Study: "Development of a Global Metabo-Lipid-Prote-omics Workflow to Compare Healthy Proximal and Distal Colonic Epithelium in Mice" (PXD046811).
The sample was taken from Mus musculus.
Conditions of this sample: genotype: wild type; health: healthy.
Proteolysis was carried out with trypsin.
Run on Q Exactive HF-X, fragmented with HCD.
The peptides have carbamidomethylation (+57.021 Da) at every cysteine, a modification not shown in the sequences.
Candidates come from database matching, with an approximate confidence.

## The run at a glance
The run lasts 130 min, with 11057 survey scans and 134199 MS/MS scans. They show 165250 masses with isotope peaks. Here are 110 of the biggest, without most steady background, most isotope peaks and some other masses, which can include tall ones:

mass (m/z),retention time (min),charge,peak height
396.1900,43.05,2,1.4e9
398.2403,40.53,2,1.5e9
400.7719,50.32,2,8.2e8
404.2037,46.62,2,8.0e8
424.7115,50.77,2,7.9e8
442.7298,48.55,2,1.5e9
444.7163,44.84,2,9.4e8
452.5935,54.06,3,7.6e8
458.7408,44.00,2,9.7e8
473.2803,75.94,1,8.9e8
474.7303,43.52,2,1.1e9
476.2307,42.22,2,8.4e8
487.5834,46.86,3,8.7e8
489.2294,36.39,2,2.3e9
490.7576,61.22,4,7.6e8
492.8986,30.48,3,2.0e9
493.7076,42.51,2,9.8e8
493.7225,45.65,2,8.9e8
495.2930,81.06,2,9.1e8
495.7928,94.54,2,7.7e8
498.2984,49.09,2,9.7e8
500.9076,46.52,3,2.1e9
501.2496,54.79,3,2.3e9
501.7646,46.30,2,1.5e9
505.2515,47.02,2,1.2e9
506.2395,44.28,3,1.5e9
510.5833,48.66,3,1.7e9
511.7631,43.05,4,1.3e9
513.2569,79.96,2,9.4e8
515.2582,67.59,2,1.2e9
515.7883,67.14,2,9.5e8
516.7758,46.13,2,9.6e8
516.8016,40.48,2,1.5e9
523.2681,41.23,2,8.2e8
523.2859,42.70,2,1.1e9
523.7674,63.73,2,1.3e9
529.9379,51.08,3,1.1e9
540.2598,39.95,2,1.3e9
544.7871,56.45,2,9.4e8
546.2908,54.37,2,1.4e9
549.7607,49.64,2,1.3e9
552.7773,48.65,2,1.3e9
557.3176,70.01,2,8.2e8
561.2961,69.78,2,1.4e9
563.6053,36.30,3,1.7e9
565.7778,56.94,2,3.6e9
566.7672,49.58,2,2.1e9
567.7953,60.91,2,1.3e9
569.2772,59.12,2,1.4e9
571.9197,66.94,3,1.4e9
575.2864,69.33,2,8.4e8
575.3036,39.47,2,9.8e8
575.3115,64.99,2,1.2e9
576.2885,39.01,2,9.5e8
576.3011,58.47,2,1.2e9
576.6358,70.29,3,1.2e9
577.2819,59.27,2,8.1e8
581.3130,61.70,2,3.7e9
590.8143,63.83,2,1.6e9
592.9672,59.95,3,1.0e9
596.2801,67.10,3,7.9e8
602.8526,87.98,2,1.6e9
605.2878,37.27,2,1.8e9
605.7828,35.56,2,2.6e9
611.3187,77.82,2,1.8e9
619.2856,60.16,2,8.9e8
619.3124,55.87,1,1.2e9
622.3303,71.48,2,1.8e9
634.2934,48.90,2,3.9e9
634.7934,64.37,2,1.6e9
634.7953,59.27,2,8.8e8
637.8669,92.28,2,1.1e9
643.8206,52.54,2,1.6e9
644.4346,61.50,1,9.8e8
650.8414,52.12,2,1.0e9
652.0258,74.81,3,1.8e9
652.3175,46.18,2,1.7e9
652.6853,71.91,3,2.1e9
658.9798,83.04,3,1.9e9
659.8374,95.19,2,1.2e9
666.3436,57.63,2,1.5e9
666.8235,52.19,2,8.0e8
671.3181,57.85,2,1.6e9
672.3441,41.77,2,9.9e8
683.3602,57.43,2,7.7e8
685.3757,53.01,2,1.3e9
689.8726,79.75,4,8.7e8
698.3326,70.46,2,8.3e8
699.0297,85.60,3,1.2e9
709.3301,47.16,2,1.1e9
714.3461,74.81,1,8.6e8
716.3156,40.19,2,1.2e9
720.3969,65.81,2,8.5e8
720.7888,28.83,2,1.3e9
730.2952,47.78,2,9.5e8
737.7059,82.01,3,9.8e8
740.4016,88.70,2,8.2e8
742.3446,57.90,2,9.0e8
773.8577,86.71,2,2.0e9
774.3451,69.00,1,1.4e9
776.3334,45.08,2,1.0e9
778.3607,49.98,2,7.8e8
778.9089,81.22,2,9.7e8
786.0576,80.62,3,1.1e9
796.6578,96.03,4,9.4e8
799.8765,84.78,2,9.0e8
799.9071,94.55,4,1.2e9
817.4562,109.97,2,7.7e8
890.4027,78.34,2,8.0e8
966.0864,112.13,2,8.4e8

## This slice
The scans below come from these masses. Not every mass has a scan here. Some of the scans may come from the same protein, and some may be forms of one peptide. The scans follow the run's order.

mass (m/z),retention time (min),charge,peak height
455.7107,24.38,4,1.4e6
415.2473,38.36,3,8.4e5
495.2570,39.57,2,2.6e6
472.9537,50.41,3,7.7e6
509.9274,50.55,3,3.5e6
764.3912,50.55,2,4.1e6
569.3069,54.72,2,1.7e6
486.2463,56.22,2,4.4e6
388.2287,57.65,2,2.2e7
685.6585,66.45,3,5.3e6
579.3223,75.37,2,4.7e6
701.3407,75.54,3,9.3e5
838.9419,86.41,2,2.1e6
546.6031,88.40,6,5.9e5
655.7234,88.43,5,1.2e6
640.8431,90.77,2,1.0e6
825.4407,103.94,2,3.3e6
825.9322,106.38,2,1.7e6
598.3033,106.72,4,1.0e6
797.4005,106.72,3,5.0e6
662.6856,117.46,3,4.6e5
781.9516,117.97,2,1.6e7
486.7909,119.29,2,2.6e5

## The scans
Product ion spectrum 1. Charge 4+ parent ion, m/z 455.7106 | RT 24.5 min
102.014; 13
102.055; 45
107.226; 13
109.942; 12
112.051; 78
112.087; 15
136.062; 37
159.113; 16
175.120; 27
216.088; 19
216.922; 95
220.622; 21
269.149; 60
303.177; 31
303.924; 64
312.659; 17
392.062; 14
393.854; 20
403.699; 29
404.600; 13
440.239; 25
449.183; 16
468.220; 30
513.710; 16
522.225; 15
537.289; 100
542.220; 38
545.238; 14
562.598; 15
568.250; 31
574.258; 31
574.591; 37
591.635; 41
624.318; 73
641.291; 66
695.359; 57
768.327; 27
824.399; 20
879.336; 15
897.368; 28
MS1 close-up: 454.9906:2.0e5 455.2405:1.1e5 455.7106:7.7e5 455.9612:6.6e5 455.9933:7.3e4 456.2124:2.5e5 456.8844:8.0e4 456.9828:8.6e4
Fragment matches: 175.120 (y1) | 303.177 (y2) | 440.239 (y3) | 220.622 (y3++) | 537.289 (y4) | 269.149 (y4++) | 624.318 (y5) | 312.659 (y5++) | 695.359 (y6) | 824.399 (y7) | 393.854 (y10+++) | 545.238 (y14+++) | 574.258 (y15+++) | 641.291 (b6) | 403.699 (y7-H2O++) | 468.220 (y8-H2O++) | 159.113 (a2) | 102.055 (immonium E) | 112.087 (immonium R-NH3) | 574.591 (y15+++ M+1)
Assignment: VSE[Methyl]HSSPEEEASPHQR
Reliability: possible, 55%
Other possibilities: VSEHSSPE[Methyl]EEASPHQR (unlikely, 10%); VSEHSSPEE[Methyl]EASPHQR (unlikely, 10%)
Localization is not certain.
From: Protein phosphatase 1 regulatory subunit 1B (Ppp1r1b, Q60829), if the peptide is right

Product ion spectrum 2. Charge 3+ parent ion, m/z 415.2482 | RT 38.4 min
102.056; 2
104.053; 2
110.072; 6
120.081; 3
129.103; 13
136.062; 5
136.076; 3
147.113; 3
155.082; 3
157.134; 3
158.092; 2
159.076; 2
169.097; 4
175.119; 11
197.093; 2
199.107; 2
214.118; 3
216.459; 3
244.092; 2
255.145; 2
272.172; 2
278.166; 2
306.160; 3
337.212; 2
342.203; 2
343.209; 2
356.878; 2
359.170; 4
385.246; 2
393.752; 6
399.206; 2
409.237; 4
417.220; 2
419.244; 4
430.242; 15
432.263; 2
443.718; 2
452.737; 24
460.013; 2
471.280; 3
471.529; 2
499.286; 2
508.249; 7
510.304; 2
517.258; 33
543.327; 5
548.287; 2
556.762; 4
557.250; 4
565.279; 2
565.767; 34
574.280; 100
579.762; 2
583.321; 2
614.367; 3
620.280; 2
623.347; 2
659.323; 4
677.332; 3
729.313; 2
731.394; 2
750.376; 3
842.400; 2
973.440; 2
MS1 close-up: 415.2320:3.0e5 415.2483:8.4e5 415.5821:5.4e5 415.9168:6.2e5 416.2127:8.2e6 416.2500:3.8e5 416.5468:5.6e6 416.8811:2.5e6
Fragment matches: 175.119 (y1) | 272.172 (y2) | 343.209 (y3) | 430.242 (y4) | 543.327 (y5) | 614.367 (y6) | 158.092 (y1-NH3) | 255.145 (y2-NH3) | 342.203 (b6-H2O++) | 120.081 (immonium F)
Assignment: FRKPTALSAPR
Reliability: probable, 90%
Other possibilities: none
From: MOB kinase activator 3A (Mob3a, Q8BSU7)

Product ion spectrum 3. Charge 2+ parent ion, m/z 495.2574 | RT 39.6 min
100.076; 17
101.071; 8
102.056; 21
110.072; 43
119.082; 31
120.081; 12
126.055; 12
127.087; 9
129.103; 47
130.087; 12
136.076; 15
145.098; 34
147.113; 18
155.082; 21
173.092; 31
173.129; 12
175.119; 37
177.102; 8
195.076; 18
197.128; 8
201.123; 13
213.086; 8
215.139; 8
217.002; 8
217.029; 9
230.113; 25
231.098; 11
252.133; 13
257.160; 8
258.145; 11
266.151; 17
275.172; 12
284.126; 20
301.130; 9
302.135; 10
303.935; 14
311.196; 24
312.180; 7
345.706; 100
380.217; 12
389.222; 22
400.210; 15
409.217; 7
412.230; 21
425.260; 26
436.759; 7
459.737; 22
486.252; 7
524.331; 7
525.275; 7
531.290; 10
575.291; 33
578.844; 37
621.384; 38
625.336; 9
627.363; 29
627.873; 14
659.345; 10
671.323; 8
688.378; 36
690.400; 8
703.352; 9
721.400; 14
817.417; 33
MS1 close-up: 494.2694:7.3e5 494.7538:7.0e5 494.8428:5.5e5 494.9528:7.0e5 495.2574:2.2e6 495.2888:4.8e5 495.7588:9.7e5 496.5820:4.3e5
Fragment matches: 147.113 (y1) | 275.172 (y2) | 412.230 (y3) | 575.291 (y4) | 688.378 (y5) | 817.417 (y6) | 409.217 (y6++) | 459.737 (y7++) | 173.092 (b2) | 302.135 (b3) | 129.103 (y1-H2O) | 130.087 (y1-NH3) | 257.160 (y2-H2O) | 258.145 (y2-NH3) | 400.210 (y6-H2O++) | 155.082 (b2-H2O) | 284.126 (b3-H2O) | 145.098 (a2) | 486.252 (p-H2O++) | 101.071 (immonium Q) | 102.056 (immonium E) | 110.072 (immonium H) | 136.076 (immonium Y)
Assignment: ATELYHQK
Reliability: confident, 99%
Other possibilities: none
From: Glutamine--fructose-6-phosphate aminotransferase [isomerizing] 1 (Gfpt1, P47856)

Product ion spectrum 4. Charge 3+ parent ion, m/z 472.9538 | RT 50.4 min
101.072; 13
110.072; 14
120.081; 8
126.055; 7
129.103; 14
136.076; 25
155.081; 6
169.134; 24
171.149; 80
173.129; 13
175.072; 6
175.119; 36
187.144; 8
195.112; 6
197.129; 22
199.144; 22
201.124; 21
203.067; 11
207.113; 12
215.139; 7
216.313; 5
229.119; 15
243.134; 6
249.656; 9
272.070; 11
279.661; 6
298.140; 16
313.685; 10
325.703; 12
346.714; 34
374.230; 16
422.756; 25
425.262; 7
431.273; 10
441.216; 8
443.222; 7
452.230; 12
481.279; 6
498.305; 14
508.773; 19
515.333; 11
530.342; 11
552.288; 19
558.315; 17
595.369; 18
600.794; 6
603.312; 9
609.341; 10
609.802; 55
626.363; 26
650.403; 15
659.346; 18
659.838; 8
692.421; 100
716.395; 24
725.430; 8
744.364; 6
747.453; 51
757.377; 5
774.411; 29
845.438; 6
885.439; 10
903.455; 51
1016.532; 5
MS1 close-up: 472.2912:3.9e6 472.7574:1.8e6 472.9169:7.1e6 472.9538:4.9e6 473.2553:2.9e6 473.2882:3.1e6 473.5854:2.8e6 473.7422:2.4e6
Fragment matches: 175.119 (y1) | 425.262 (y3) | 595.369 (y5) | 692.421 (y6) | 346.714 (y6++) | 498.305 (b4) | 249.656 (b4++) | 626.363 (b5) | 313.685 (b5++) | 725.430 (b6) | 120.081 (b2-H2O++) | 481.279 (b4-NH3) | 609.341 (b5-NH3) | 101.072 (immonium Q) | 110.072 (immonium H)
Assignment: KQLQQVPGLLHR
Reliability: confident, 99%
Other possibilities: none
From: Tubulin--tyrosine ligase-like protein 12 (Ttll12, Q3UDE2)
Probably co-isolated: VVDSIEDEVQKR (3+), giving 199.144 (b2) | 431.273 (y3) | 530.342 (y4) | 774.411 (y6) | 903.455 (y7) | 1016.532 (y8)

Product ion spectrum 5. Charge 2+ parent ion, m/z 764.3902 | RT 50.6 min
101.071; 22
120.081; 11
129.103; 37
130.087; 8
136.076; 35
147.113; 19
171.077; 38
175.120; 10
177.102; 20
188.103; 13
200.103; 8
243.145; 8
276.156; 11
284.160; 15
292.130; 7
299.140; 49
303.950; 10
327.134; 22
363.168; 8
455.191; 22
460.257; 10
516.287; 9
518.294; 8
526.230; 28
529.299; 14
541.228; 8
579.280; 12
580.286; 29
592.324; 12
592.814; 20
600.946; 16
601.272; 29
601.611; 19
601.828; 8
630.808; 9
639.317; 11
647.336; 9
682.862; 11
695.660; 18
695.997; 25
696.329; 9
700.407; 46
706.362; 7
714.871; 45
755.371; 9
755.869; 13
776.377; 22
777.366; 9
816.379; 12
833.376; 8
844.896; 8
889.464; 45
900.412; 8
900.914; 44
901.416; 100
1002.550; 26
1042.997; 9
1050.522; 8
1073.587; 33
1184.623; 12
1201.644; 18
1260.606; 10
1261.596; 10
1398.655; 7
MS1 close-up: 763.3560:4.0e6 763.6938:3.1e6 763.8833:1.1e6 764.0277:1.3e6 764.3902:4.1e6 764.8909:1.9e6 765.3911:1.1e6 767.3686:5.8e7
Fragment matches: 147.113 (y1) | 276.156 (y2) | 518.294 (y4) | 647.336 (y5) | 776.377 (y6) | 889.464 (y7) | 1002.550 (y8) | 1073.587 (y9) | 1201.644 (y10) | 682.862 (y11++) | 327.134 (b2) | 455.191 (b3) | 526.230 (b4) | 639.317 (b5) | 129.103 (y1-H2O) | 130.087 (y1-NH3) | 1184.623 (y10-NH3) | 592.324 (y10-H2O++) | 592.814 (y10-NH3++) | 299.140 (a2) | 363.168 (YQA internal) | 101.071 (immonium Q) | 136.076 (immonium Y)
Assignment: YYQAILEENKEK
Reliability: confident, 99%
Other possibilities: none
From: Tubulin--tyrosine ligase-like protein 12 (Ttll12, Q3UDE2)

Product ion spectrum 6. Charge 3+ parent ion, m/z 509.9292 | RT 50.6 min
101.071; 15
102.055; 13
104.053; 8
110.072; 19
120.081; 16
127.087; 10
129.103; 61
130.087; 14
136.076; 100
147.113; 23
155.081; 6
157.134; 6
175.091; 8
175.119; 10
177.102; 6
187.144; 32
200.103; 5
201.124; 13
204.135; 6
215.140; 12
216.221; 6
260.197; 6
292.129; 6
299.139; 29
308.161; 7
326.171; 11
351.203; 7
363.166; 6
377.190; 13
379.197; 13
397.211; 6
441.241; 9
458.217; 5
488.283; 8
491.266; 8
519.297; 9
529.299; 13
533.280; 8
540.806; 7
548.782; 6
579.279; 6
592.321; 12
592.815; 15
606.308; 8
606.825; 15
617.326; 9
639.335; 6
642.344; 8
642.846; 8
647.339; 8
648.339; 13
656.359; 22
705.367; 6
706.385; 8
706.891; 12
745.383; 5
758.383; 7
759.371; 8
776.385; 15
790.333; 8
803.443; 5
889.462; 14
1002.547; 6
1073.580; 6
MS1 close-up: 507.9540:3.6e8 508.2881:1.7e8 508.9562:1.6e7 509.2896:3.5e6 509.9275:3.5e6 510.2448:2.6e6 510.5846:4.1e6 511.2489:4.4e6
The same neutral mass as scan 5, at another charge and at about the same time. The peaks in common include scan 5's y1, y5, y6, y7, y8 and y9.
Fragment matches: 147.113 (y1) | 647.339 (y5) | 776.385 (y6) | 889.462 (y7) | 1002.547 (y8) | 1073.580 (y9) | 129.103 (y1-H2O) | 130.087 (y1-NH3) | 592.321 (y10-H2O++) | 592.815 (y10-NH3++) | 299.139 (a2) | 363.166 (YQA internal) | 101.071 (immonium Q) | 102.055 (immonium E) | 136.076 (immonium Y)
Assignment: YYQAILEENKEK
Reliability: confident, 99%
Other possibilities: none
From: Tubulin--tyrosine ligase-like protein 12 (Ttll12, Q3UDE2)

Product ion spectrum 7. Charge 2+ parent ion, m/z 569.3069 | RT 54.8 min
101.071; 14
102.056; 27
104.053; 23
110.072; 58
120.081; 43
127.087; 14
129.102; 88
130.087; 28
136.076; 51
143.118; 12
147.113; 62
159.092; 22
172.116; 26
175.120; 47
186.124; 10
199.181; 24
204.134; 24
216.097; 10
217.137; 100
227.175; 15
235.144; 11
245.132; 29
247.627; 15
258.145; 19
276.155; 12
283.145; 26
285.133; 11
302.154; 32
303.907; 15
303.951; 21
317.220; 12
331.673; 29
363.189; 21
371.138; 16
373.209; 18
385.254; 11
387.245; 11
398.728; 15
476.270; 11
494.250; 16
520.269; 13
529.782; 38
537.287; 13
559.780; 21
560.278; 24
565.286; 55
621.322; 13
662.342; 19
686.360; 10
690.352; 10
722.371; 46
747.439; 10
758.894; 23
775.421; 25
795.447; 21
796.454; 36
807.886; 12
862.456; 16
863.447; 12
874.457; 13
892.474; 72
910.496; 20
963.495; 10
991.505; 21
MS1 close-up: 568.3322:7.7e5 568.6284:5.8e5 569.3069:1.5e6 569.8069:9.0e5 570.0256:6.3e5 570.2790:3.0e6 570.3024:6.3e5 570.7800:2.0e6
Fragment matches: 147.113 (y1) | 276.155 (y2) | 363.189 (y3) | 476.270 (b4) | 662.342 (b5) | 331.673 (b5++) | 775.421 (b6) | 862.456 (b7) | 991.505 (b8) | 129.102 (y1-H2O) | 130.087 (y1-NH3) | 258.145 (y2-H2O) | 963.495 (y8-H2O) | 102.056 (immonium E) | 136.076 (immonium Y) | 159.092 (immonium W)
Assignment: RVGYWLSEK
Reliability: confident, 98%
Other possibilities: none
From: Inositol-tetrakisphosphate 1-kinase (Itpk1, Q8BYN3)

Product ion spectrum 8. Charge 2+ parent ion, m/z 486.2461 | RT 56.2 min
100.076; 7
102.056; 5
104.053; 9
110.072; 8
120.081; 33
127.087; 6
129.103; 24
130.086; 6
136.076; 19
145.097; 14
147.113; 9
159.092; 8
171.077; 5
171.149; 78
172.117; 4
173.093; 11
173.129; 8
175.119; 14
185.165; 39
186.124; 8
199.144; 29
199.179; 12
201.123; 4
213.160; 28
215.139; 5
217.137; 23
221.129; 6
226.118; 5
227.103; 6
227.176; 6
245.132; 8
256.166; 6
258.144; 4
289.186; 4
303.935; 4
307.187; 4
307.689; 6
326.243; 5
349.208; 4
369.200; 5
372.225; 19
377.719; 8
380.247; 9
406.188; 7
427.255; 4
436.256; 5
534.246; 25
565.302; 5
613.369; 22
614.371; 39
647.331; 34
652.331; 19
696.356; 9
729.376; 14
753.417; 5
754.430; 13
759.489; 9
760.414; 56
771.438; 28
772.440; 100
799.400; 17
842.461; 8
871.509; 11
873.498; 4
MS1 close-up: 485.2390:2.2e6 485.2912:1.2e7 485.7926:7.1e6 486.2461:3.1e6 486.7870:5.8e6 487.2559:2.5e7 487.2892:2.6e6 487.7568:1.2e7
Fragment matches: 147.113 (y1) | 289.186 (y3) | 436.256 (y4) | 565.302 (y5) | 652.331 (y6) | 799.400 (y7) | 173.093 (b2) | 129.103 (y1-H2O) | 130.086 (y1-NH3) | 201.123 (y2-NH3) | 145.097 (a2) | 102.056 (immonium E) | 120.081 (immonium F)
Assignment: ATFSEFAAK
Reliability: probable, 90%
Other possibilities: none
From: Transcription elongation regulator 1 (Tcerg1, Q8CGF7)

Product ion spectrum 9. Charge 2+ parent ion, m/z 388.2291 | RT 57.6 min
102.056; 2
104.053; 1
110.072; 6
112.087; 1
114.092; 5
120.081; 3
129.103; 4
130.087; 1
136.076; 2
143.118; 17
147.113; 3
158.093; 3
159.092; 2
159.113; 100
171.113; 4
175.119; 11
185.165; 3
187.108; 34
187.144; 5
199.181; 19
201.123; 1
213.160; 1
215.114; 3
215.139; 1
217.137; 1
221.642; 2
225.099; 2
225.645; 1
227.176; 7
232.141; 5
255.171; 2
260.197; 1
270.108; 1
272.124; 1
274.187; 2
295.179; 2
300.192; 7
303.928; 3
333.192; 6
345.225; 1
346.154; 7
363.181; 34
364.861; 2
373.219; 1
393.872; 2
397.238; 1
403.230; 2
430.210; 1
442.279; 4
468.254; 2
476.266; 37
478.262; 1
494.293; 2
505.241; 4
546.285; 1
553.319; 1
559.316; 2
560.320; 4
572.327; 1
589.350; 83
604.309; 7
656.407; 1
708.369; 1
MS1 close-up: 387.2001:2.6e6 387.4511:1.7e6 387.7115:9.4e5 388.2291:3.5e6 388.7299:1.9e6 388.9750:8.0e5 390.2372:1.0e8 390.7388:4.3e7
Fragment matches: 175.119 (y1) | 232.141 (y2) | 363.181 (y3) | 476.266 (y4) | 589.350 (y5) | 295.179 (y5++) | 187.108 (b2) | 300.192 (b3) | 158.093 (y1-NH3) | 215.114 (y2-NH3) | 346.154 (y3-NH3) | 572.327 (y5-NH3) | 159.113 (a2) | 185.165 (VL-CO internal) | 199.181 (LI-CO internal) | 213.160 (VL internal) | 227.176 (LI internal) | 104.053 (immonium M) | 112.087 (immonium R-NH3)
Assignment: SVLIMGR
Reliability: likely, 75%
Other possibilities: none
From: Glutamine--fructose-6-phosphate aminotransferase [isomerizing] 1 (Gfpt1, P47856), if the peptide is right

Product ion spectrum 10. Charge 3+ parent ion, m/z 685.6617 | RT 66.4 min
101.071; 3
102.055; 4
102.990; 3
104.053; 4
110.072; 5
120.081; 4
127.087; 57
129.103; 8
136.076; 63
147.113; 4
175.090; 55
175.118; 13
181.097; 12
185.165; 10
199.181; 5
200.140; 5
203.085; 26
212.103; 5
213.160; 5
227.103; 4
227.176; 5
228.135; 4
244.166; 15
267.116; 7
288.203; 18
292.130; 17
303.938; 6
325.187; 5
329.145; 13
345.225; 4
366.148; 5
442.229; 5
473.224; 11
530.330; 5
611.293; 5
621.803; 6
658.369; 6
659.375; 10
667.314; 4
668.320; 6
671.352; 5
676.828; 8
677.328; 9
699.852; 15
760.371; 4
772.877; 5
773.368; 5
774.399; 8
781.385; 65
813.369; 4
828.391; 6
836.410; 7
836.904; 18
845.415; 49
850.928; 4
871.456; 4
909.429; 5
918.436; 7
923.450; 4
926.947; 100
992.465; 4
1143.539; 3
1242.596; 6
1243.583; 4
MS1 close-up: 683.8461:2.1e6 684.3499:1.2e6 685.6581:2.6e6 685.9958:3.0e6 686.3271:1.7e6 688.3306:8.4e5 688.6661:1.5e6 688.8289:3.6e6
Fragment matches: 175.118 (y1) | 288.203 (y2) | 530.330 (y4) | 659.375 (y5) | 774.399 (y6) | 1242.596 (y10) | 621.803 (y10++) | 699.852 (y11++) | 781.385 (y12++) | 845.415 (y13++) | 926.947 (y14++) | 992.465 (y15++) | 203.085 (b2) | 366.148 (b3) | 813.369 (b6) | 772.877 (y12-NH3++) | 836.410 (y13-H2O++) | 836.904 (y13-NH3++) | 918.436 (y14-NH3++) | 175.090 (a2) | 292.130 (YQ internal) | 611.293 (YQYR internal) | 101.071 (immonium Q) | 102.055 (immonium E) | 104.053 (immonium M) | 136.076 (immonium Y)
Assignment: AMYQYRPQNEDELELR
Reliability: confident, 99%
Other possibilities: none
From: Vinexin (Sorbs3, Q9R1Z8)

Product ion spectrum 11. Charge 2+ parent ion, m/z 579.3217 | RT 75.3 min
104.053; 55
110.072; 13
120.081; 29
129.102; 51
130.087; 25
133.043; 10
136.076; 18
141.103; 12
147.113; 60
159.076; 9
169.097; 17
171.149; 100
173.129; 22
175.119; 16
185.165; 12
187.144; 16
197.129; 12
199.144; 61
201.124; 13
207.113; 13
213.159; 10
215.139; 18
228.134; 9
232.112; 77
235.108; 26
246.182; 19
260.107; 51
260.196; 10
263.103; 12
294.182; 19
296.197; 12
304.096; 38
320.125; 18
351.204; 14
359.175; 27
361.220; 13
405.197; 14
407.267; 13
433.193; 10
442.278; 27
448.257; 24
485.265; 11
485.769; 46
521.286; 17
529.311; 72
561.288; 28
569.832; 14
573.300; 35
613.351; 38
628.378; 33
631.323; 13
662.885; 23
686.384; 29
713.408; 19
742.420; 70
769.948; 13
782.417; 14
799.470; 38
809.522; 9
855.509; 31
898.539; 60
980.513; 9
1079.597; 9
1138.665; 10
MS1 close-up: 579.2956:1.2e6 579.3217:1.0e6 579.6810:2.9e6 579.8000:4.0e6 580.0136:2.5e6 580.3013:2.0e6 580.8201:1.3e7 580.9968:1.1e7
Fragment matches: 175.119 (y1) | 361.220 (y3) | 573.300 (y5) | 686.384 (y6) | 799.470 (y7) | 898.539 (y8) | 260.107 (b2) | 359.175 (b3) | 133.043 (a1) | 232.112 (a2)
Assignment: CVVILPDSVR
Reliability: confident, 99%
Other possibilities: none
From: Cystathionine beta-synthase (Cbs, Q91WT9)

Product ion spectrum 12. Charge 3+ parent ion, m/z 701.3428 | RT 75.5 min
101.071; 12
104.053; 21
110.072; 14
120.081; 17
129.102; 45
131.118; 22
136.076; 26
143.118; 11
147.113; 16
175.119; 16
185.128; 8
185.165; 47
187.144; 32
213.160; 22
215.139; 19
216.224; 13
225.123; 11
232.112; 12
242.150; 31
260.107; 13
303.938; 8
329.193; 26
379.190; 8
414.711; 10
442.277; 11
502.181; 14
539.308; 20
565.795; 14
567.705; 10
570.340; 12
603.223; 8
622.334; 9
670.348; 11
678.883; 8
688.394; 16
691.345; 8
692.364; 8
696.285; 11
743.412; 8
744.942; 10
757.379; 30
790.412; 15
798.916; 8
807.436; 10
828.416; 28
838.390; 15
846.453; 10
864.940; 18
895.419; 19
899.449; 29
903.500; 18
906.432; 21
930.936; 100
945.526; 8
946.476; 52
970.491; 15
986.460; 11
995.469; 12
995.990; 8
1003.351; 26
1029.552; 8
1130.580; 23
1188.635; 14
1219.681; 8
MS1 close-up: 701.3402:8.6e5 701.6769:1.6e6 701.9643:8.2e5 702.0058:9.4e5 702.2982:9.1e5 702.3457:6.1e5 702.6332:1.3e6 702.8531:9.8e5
Fragment matches: 175.119 (y1) | 329.193 (y3) | 442.277 (y4) | 570.340 (y5) | 846.453 (y7) | 838.390 (y13++) | 895.419 (y14++) | 930.936 (y15++) | 242.150 (b2) | 986.460 (y16-NH3++) | 225.123 (b2-NH3) | 995.469 (b8-NH3) | 101.071 (immonium Q) | 120.081 (immonium F)
Assignment: LQANWNREEDEFQIPGR
Reliability: confident, 99%
Other possibilities: none
From: Spartin (Spart, Q8R1X6)
Probably co-isolated: DCADHFEQMAAASMHQVR (3+), giving 539.308 (y4) | 670.348 (y5) | 757.379 (y6) | 828.416 (y7) | 899.449 (y8) | 970.491 (y9)

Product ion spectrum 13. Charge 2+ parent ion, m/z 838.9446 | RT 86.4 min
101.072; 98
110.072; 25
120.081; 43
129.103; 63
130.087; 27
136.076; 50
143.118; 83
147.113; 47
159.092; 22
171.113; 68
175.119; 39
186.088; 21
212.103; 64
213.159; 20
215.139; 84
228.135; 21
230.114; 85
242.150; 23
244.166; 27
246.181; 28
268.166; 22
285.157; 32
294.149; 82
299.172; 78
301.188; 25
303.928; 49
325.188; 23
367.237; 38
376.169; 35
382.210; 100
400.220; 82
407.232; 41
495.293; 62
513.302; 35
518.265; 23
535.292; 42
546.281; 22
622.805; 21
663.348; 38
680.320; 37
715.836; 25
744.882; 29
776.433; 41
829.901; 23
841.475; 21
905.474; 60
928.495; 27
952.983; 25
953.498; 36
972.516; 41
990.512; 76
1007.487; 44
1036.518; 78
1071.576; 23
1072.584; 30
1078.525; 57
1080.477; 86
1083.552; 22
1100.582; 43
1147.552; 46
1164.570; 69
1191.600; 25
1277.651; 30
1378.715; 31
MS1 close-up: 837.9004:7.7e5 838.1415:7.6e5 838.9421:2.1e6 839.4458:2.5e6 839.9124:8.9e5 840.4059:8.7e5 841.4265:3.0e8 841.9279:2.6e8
Fragment matches: 147.113 (y1) | 294.149 (y2) | 407.232 (y3) | 535.292 (y4) | 663.348 (y5) | 776.433 (y6) | 905.474 (y7) | 1036.518 (y8) | 1164.570 (y9) | 1277.651 (y10) | 1378.715 (y11) | 171.113 (b2) | 299.172 (b3) | 400.220 (b4) | 513.302 (b5) | 129.103 (y1-H2O) | 130.087 (y1-NH3) | 518.265 (y4-NH3) | 841.475 (y7-CH4SO) | 972.516 (y8-CH4SO) | 1100.582 (y9-CH4SO) | 1147.552 (y9-NH3) | 744.882 (y12-H2O++) | 382.210 (b4-H2O) | 495.293 (b5-H2O) | 143.118 (a2) | 212.103 (QT-H2O internal) | 215.139 (TL internal) | 228.135 (VQ internal) | 230.114 (QT internal) | 242.150 (LQ internal) | 101.072 (immonium Q)
Assignment: AVQTLQMELQQIM[Oxidation]K
Reliability: probable, 90%
Other possibilities: none
From: Glutamine--fructose-6-phosphate aminotransferase [isomerizing] 1 (Gfpt1, P47856)

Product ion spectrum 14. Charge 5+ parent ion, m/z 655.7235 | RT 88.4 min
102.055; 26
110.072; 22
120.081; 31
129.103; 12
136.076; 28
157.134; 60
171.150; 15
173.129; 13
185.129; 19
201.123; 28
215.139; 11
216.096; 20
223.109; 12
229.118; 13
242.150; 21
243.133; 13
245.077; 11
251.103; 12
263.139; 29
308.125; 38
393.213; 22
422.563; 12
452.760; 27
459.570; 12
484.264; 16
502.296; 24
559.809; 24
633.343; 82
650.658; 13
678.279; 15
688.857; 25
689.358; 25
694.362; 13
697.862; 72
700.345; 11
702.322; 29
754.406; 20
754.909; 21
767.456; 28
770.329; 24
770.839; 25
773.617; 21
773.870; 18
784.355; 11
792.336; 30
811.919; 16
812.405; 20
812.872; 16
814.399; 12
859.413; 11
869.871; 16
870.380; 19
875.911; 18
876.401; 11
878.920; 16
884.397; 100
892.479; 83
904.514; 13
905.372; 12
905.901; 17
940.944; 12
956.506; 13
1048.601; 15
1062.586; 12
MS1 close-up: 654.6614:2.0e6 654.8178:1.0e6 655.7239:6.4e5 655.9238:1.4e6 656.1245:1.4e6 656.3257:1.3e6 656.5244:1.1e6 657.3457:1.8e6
Fragment matches: 484.264 (y4) | 767.456 (y7) | 904.514 (y8) | 452.760 (y8++) | 502.296 (y9++) | 559.809 (y10++) | 633.343 (y11++) | 422.563 (y11+++) | 697.862 (y12++) | 754.406 (y13++) | 811.919 (y14++) | 185.129 (b2) | 884.397 (b15++) | 940.944 (b16++) | 688.857 (y12-H2O++) | 689.358 (y12-NH3++) | 157.134 (a2) | 201.123 (LD-CO internal) | 215.139 (IE-CO internal) | 229.118 (LD internal) | 242.150 (GIA internal) | 243.133 (IE internal) | 245.077 (DE internal) | 102.055 (immonium E) | 110.072 (immonium H) | 120.081 (immonium F) | 754.909 (y13++ M+1)
Assignment: ALDEEVHKQQDMDLDIEFDVHLGIAHTR
Reliability: probable, 90%
Other possibilities: none
From: Glutamine--fructose-6-phosphate aminotransferase [isomerizing] 1 (Gfpt1, P47856)

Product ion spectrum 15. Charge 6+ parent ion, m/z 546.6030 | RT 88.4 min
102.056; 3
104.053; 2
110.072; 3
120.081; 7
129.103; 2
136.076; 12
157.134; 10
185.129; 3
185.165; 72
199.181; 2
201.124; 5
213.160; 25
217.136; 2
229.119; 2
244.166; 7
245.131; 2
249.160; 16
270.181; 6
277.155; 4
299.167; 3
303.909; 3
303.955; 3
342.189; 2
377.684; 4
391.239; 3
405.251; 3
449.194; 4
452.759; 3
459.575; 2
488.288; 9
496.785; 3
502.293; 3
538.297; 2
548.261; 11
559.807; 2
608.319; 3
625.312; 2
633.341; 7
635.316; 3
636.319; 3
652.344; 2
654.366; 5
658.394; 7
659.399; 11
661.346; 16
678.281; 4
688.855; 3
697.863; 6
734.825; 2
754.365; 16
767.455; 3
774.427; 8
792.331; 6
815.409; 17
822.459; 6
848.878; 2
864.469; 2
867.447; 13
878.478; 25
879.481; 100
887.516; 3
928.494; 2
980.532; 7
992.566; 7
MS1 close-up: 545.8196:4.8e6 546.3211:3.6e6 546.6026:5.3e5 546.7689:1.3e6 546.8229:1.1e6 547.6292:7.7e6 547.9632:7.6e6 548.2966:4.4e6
Same neutral mass as scan 14, in a different charge state and at about the same time. Recurring here: that scan's b2, y7, y8++, y9++, y10++, y11++ and y12++.
Fragment matches: 654.366 (y6) | 767.455 (y7) | 452.759 (y8++) | 502.293 (y9++) | 559.807 (y10++) | 633.341 (y11++) | 697.863 (y12++) | 185.129 (b2) | 688.855 (y12-H2O++) | 157.134 (a2) | 102.056 (immonium E) | 104.053 (immonium M) | 110.072 (immonium H) | 120.081 (immonium F)
Assignment: ALDEEVHKQQDMDLDIEFDVHLGIAHTR
Reliability: probable, 90%
Other possibilities: none
From: Glutamine--fructose-6-phosphate aminotransferase [isomerizing] 1 (Gfpt1, P47856)
Probably co-isolated: VIGYGLPFPK (2+), giving 213.160 (b2) | 244.166 (y2) | 270.181 (b3) | 488.288 (y4) | 658.394 (y6) | 878.478 (y8)

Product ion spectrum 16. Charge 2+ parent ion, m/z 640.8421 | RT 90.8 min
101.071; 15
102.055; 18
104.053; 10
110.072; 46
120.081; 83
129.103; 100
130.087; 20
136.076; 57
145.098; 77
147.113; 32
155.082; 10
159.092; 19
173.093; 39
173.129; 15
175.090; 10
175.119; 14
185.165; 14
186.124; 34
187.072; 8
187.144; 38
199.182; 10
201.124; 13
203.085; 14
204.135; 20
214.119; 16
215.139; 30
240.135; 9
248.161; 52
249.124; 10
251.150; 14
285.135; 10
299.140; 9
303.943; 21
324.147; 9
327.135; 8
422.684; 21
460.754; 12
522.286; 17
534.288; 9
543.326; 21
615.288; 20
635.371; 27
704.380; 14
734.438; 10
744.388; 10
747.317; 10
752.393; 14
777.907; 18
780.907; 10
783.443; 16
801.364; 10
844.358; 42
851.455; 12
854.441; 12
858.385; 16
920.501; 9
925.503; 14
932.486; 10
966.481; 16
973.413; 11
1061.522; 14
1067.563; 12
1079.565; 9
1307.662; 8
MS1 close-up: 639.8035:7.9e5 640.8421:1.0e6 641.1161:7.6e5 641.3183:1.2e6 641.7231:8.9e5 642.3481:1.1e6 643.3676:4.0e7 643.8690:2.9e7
Fragment matches: 147.113 (y1) | 204.135 (y2) | 783.443 (y7) | 920.501 (y8) | 460.754 (y8++) | 1067.563 (y9) | 534.288 (y9++) | 214.119 (b2) | 129.103 (y1-H2O) | 130.087 (y1-NH3) | 186.124 (a2) | 110.072 (immonium H) | 120.081 (immonium F)
Assignment: NVFHAFFTIGK
Reliability: confident, 99%
Other possibilities: none
From: Solute carrier family 25 member 35 (Slc25a35, Q5SWT3)

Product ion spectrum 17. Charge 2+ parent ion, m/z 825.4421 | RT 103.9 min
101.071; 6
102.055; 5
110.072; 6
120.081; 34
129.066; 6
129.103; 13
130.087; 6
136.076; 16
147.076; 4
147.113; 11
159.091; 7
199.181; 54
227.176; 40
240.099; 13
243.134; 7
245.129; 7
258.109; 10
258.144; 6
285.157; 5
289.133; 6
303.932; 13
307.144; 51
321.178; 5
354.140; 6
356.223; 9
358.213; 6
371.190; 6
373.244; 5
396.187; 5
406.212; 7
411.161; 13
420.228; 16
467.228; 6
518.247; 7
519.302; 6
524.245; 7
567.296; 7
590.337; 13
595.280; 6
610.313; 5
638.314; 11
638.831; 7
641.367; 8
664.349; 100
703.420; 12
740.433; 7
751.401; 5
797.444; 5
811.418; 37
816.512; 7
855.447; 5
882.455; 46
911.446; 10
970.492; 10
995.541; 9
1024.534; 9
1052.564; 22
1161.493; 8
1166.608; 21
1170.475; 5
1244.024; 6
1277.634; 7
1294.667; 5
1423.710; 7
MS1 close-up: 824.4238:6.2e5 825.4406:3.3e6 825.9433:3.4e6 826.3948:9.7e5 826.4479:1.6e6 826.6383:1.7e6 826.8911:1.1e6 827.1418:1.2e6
Fragment matches: 147.113 (y1) | 307.144 (y2) | 420.228 (y3) | 567.296 (y4) | 664.349 (y5) | 811.418 (y6) | 882.455 (y7) | 995.541 (y8) | 1052.564 (y9) | 1166.608 (y10) | 1294.667 (y11) | 1423.710 (y12) | 227.176 (b2) | 356.223 (b3) | 129.103 (y1-H2O) | 130.087 (y1-NH3) | 289.133 (y2-H2O) | 1277.634 (y11-NH3) | 638.314 (b6-NH3) | 751.401 (b7-NH3) | 199.181 (a2) | 240.099 (EQ-H2O internal) | 243.134 (LE internal) | 245.129 (FP internal) | 258.109 (EQ internal) | 285.157 (NGL internal) | 358.213 (PFI internal) | 518.247 (PFIC internal) | 101.071 (immonium Q) | 102.055 (immonium E) | 120.081 (immonium F)
Assignment: LLEQNGLAFPFICK
Reliability: confident, 99%
Other possibilities: none
From: Inositol-tetrakisphosphate 1-kinase (Itpk1, Q8BYN3)

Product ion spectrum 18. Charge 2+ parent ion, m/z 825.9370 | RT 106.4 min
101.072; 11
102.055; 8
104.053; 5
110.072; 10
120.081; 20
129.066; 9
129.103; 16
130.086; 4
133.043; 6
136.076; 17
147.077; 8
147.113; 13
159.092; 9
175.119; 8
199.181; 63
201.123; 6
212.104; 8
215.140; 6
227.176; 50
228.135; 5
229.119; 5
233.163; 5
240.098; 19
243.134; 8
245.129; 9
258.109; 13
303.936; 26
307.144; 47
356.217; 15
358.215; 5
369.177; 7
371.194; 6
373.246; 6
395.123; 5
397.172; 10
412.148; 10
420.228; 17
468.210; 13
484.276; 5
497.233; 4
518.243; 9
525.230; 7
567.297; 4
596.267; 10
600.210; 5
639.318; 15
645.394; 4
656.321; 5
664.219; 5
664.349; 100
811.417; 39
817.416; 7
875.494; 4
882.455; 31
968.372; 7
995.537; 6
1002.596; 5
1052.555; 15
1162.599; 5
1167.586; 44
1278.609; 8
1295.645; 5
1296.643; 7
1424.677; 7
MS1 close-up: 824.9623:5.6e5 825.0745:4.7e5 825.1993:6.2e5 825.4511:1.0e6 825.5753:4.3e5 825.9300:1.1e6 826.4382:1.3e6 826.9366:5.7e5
Relative to scan 17, the neutral mass is about 0.99 Da heavier. Recurring here: that scan's y2, y3, y4, y5, y6, y7, y8 and y9. Moved by the same mass: scan 17's y10 to 1167.586, y11 to 1295.645, y12 to 1424.677.
Fragment matches: 147.113 (y1) | 307.144 (y2) | 420.228 (y3) | 567.297 (y4) | 664.349 (y5) | 811.417 (y6) | 882.455 (y7) | 995.537 (y8) | 1052.555 (y9) | 1167.586 (y10) | 1295.645 (y11) | 1424.677 (y12) | 227.176 (b2) | 356.217 (b3) | 484.276 (b4) | 656.321 (b6) | 129.103 (y1-H2O) | 130.086 (y1-NH3) | 1278.609 (y11-NH3) | 199.181 (a2) | 817.416 (p-NH3++) | 215.140 (LE-CO internal) | 240.098 (EQ-H2O internal) | 243.134 (LE internal) | 245.129 (FP internal) | 258.109 (EQ internal) | 358.215 (PFI internal) | 371.194 (LEQ internal) | 518.243 (PFIC internal) | 101.072 (immonium Q) | 102.055 (immonium E) | 120.081 (immonium F) | 133.043 (immonium C(cam)) | 1296.643 (y11 M+1)
Assignment: LLEQN[Deamidated]GLAFPFICK
Reliability: confident, 99%
Other possibilities: none
From: Inositol-tetrakisphosphate 1-kinase (Itpk1, Q8BYN3)

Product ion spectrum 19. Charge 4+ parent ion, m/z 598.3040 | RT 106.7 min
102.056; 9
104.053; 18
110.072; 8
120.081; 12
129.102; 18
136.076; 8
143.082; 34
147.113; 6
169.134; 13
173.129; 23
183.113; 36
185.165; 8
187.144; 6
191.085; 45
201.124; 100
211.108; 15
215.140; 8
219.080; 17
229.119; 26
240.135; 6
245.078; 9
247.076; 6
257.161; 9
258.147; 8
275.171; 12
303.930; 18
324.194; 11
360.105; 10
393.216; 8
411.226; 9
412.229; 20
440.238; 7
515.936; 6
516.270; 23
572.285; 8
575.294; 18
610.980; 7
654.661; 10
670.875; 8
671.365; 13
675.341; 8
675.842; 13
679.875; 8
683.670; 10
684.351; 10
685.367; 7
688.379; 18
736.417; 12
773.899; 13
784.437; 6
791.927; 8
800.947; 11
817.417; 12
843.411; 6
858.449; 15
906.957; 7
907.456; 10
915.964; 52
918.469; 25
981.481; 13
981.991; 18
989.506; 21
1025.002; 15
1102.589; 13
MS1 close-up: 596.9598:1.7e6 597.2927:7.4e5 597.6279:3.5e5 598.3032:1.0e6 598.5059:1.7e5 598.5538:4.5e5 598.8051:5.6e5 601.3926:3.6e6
Relative to scan 3, this peptide measures about 1400.69 Da heavier. Shared peaks include that scan's y1, y2, y3, y4, y5 and y6.
Fragment matches: 147.113 (y1) | 275.171 (y2) | 412.229 (y3) | 575.294 (y4) | 688.379 (y5) | 817.417 (y6) | 918.469 (y7) | 989.506 (y8) | 1102.589 (y9) | 679.875 (y11++) | 736.417 (y12++) | 858.449 (y14++) | 915.964 (y15++) | 610.980 (y15+++) | 981.481 (y16++) | 654.661 (y16+++) | 1025.002 (y17++) | 683.670 (y17+++) | 229.119 (b2) | 129.102 (y1-H2O) | 257.161 (y2-H2O) | 258.147 (y2-NH3) | 670.875 (y11-H2O++) | 671.365 (y11-NH3++) | 791.927 (y13-H2O++) | 906.957 (y15-H2O++) | 907.456 (y15-NH3++) | 211.108 (b2-H2O) | 324.194 (b3-H2O) | 411.226 (b4-H2O) | 102.056 (a1) | 201.124 (a2) | 191.085 (SM-CO internal) | 219.080 (SM internal) | 245.078 (DE internal) | 247.076 (MD internal) | 360.105 (DDE internal) | 104.053 (immonium M) | 110.072 (immonium H) | 136.076 (immonium Y)
Assignment: EVLSMDDEIQKLATELYHQK
Reliability: confident, 99%
Other possibilities: none
From: Glutamine--fructose-6-phosphate aminotransferase [isomerizing] 1 (Gfpt1, P47856)

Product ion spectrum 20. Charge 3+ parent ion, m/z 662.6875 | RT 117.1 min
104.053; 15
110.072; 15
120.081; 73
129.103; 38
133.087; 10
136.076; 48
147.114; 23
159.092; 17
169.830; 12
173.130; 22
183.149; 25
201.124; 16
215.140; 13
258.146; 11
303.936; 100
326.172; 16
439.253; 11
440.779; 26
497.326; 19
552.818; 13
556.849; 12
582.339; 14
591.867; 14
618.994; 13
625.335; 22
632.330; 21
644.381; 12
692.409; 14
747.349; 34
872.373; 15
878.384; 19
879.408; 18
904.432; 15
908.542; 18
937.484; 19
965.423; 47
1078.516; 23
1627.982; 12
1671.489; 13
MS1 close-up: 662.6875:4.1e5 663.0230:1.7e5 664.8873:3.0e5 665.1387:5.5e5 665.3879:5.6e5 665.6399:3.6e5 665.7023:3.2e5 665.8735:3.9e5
Fragment matches: 147.114 (y1) | 632.330 (y5) | 747.349 (y6) | 878.384 (y7) | 965.423 (y8) | 1078.516 (y9) | 326.172 (b3) | 439.253 (b4) | 908.542 (b8) | 129.103 (y1-H2O) | 258.146 (y2-NH3) | 183.149 (a2) | 104.053 (immonium M)
Assignment: LPDLIKEVLSMDDEIQK
Reliability: confident, 99%
Other possibilities: none
From: Glutamine--fructose-6-phosphate aminotransferase [isomerizing] 1 (Gfpt1, P47856)

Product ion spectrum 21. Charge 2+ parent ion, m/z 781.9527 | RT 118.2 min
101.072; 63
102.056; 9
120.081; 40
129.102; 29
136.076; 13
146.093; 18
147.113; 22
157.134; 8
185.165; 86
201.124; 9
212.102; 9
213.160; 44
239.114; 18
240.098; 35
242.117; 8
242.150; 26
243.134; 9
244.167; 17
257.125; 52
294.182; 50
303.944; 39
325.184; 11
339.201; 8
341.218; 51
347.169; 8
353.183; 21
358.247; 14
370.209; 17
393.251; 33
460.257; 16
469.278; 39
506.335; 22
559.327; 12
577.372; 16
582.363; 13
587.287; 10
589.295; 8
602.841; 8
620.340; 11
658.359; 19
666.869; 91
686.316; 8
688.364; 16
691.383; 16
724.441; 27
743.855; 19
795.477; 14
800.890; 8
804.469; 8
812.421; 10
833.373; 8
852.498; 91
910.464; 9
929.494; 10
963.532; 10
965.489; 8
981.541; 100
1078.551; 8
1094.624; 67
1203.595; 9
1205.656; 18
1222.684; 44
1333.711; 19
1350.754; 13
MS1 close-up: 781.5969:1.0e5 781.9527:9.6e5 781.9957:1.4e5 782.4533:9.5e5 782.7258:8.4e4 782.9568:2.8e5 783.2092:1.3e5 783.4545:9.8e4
Fragment matches: 147.113 (y1) | 294.182 (y2) | 393.251 (y3) | 506.335 (y4) | 577.372 (y5) | 724.441 (y6) | 795.477 (y7) | 852.498 (y8) | 981.541 (y9) | 1094.624 (y10) | 1222.684 (y11) | 1350.754 (y12) | 213.160 (b2) | 341.218 (b3) | 469.278 (b4) | 582.363 (b5) | 129.102 (y1-H2O) | 963.532 (y9-H2O) | 1205.656 (y11-NH3) | 602.841 (y11-H2O++) | 1333.711 (y12-NH3) | 666.869 (y12-H2O++) | 185.165 (a2) | 242.150 (IQ internal) | 243.134 (LE internal) | 257.125 (QQ internal) | 347.169 (GAFA internal) | 370.209 (IQQ internal) | 101.072 (immonium Q) | 102.056 (immonium E) | 120.081 (immonium F)
Assignment: VIQQLEGAFALVFK
Reliability: confident, 99%
Other possibilities: none
From: Glutamine--fructose-6-phosphate aminotransferase [isomerizing] 1 (Gfpt1, P47856) (or a close relative)

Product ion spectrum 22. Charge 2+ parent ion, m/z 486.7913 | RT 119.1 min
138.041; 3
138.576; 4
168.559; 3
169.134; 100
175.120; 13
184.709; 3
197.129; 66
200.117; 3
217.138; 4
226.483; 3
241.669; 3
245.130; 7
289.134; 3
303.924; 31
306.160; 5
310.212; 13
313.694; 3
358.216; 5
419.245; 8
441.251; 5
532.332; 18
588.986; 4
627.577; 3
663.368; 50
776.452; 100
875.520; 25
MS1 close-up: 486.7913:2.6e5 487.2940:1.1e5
Fragment matches: 175.120 (y1) | 306.160 (y2) | 419.245 (y3) | 532.332 (y4) | 663.368 (y5) | 776.452 (y6) | 875.520 (y7) | 197.129 (b2) | 310.212 (b3) | 441.251 (b4) | 289.134 (y2-NH3) | 169.134 (a2) | 217.138 (IM-CO internal) | 245.130 (IM internal) | 358.216 (IMI internal)
Assignment: PVIMIIMR
Reliability: confident, 99%
Other possibilities: none
From: Glutamine--fructose-6-phosphate aminotransferase [isomerizing] 1 (Gfpt1, P47856)

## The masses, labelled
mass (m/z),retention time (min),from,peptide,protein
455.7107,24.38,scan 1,VSE[Methyl]HSSPEEEASPHQR (uncertain),"Ppp1r1b, if the peptide is right"
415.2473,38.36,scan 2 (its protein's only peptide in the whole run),FRKPTALSAPR,Mob3a (rests on one peptide)
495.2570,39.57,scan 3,ATELYHQK,Gfpt1
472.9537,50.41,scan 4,KQLQQVPGLLHR,Ttll12
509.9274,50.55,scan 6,YYQAILEENKEK,Ttll12
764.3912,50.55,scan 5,YYQAILEENKEK,Ttll12
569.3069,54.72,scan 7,RVGYWLSEK,Itpk1
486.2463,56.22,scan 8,ATFSEFAAK,Tcerg1
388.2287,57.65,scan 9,SVLIMGR (uncertain),"Gfpt1, if the peptide is right"
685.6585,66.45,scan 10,AMYQYRPQNEDELELR,Sorbs3
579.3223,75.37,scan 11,CVVILPDSVR,Cbs
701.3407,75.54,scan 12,LQANWNREEDEFQIPGR,Spart
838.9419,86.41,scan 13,AVQTLQMELQQIM[Oxidation]K,Gfpt1
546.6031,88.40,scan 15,ALDEEVHKQQDMDLDIEFDVHLGIAHTR,Gfpt1
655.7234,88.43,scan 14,ALDEEVHKQQDMDLDIEFDVHLGIAHTR,Gfpt1
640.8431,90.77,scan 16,NVFHAFFTIGK,Slc25a35
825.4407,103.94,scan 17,LLEQNGLAFPFICK,Itpk1
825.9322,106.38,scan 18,LLEQN[Deamidated]GLAFPFICK,Itpk1
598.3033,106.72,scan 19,EVLSMDDEIQKLATELYHQK,Gfpt1
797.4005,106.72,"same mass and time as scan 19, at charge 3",EVLSMDDEIQKLATELYHQK,Gfpt1
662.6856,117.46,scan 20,LPDLIKEVLSMDDEIQK,Gfpt1
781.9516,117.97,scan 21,VIQQLEGAFALVFK,Gfpt1 (or a close relative)
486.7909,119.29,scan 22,PVIMIIMR,Gfpt1

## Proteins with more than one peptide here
- Scans 3, 13, 14, 15, 19, 20, 21 and 22: 7 peptides of Glutamine--fructose-6-phosphate aminotransferase [isomerizing] 1 (Gfpt1, P47856). These scans cover residues 68-95, 177-190, 321-334, 529-554 and 604-611 of its 697 residues. 1 of the peptides could also come from a close relative. Scan 9 may belong here too.
- Scans 4, 5 and 6: 2 peptides of Tubulin--tyrosine ligase-like protein 12 (Ttll12, Q3UDE2). These scans cover residues 128-139 and 273-284 of its 639 residues.
- Scans 7, 17 and 18: 2 peptides of Inositol-tetrakisphosphate 1-kinase (Itpk1, Q8BYN3). These scans cover residues 9-17 and 144-157 of its 419 residues.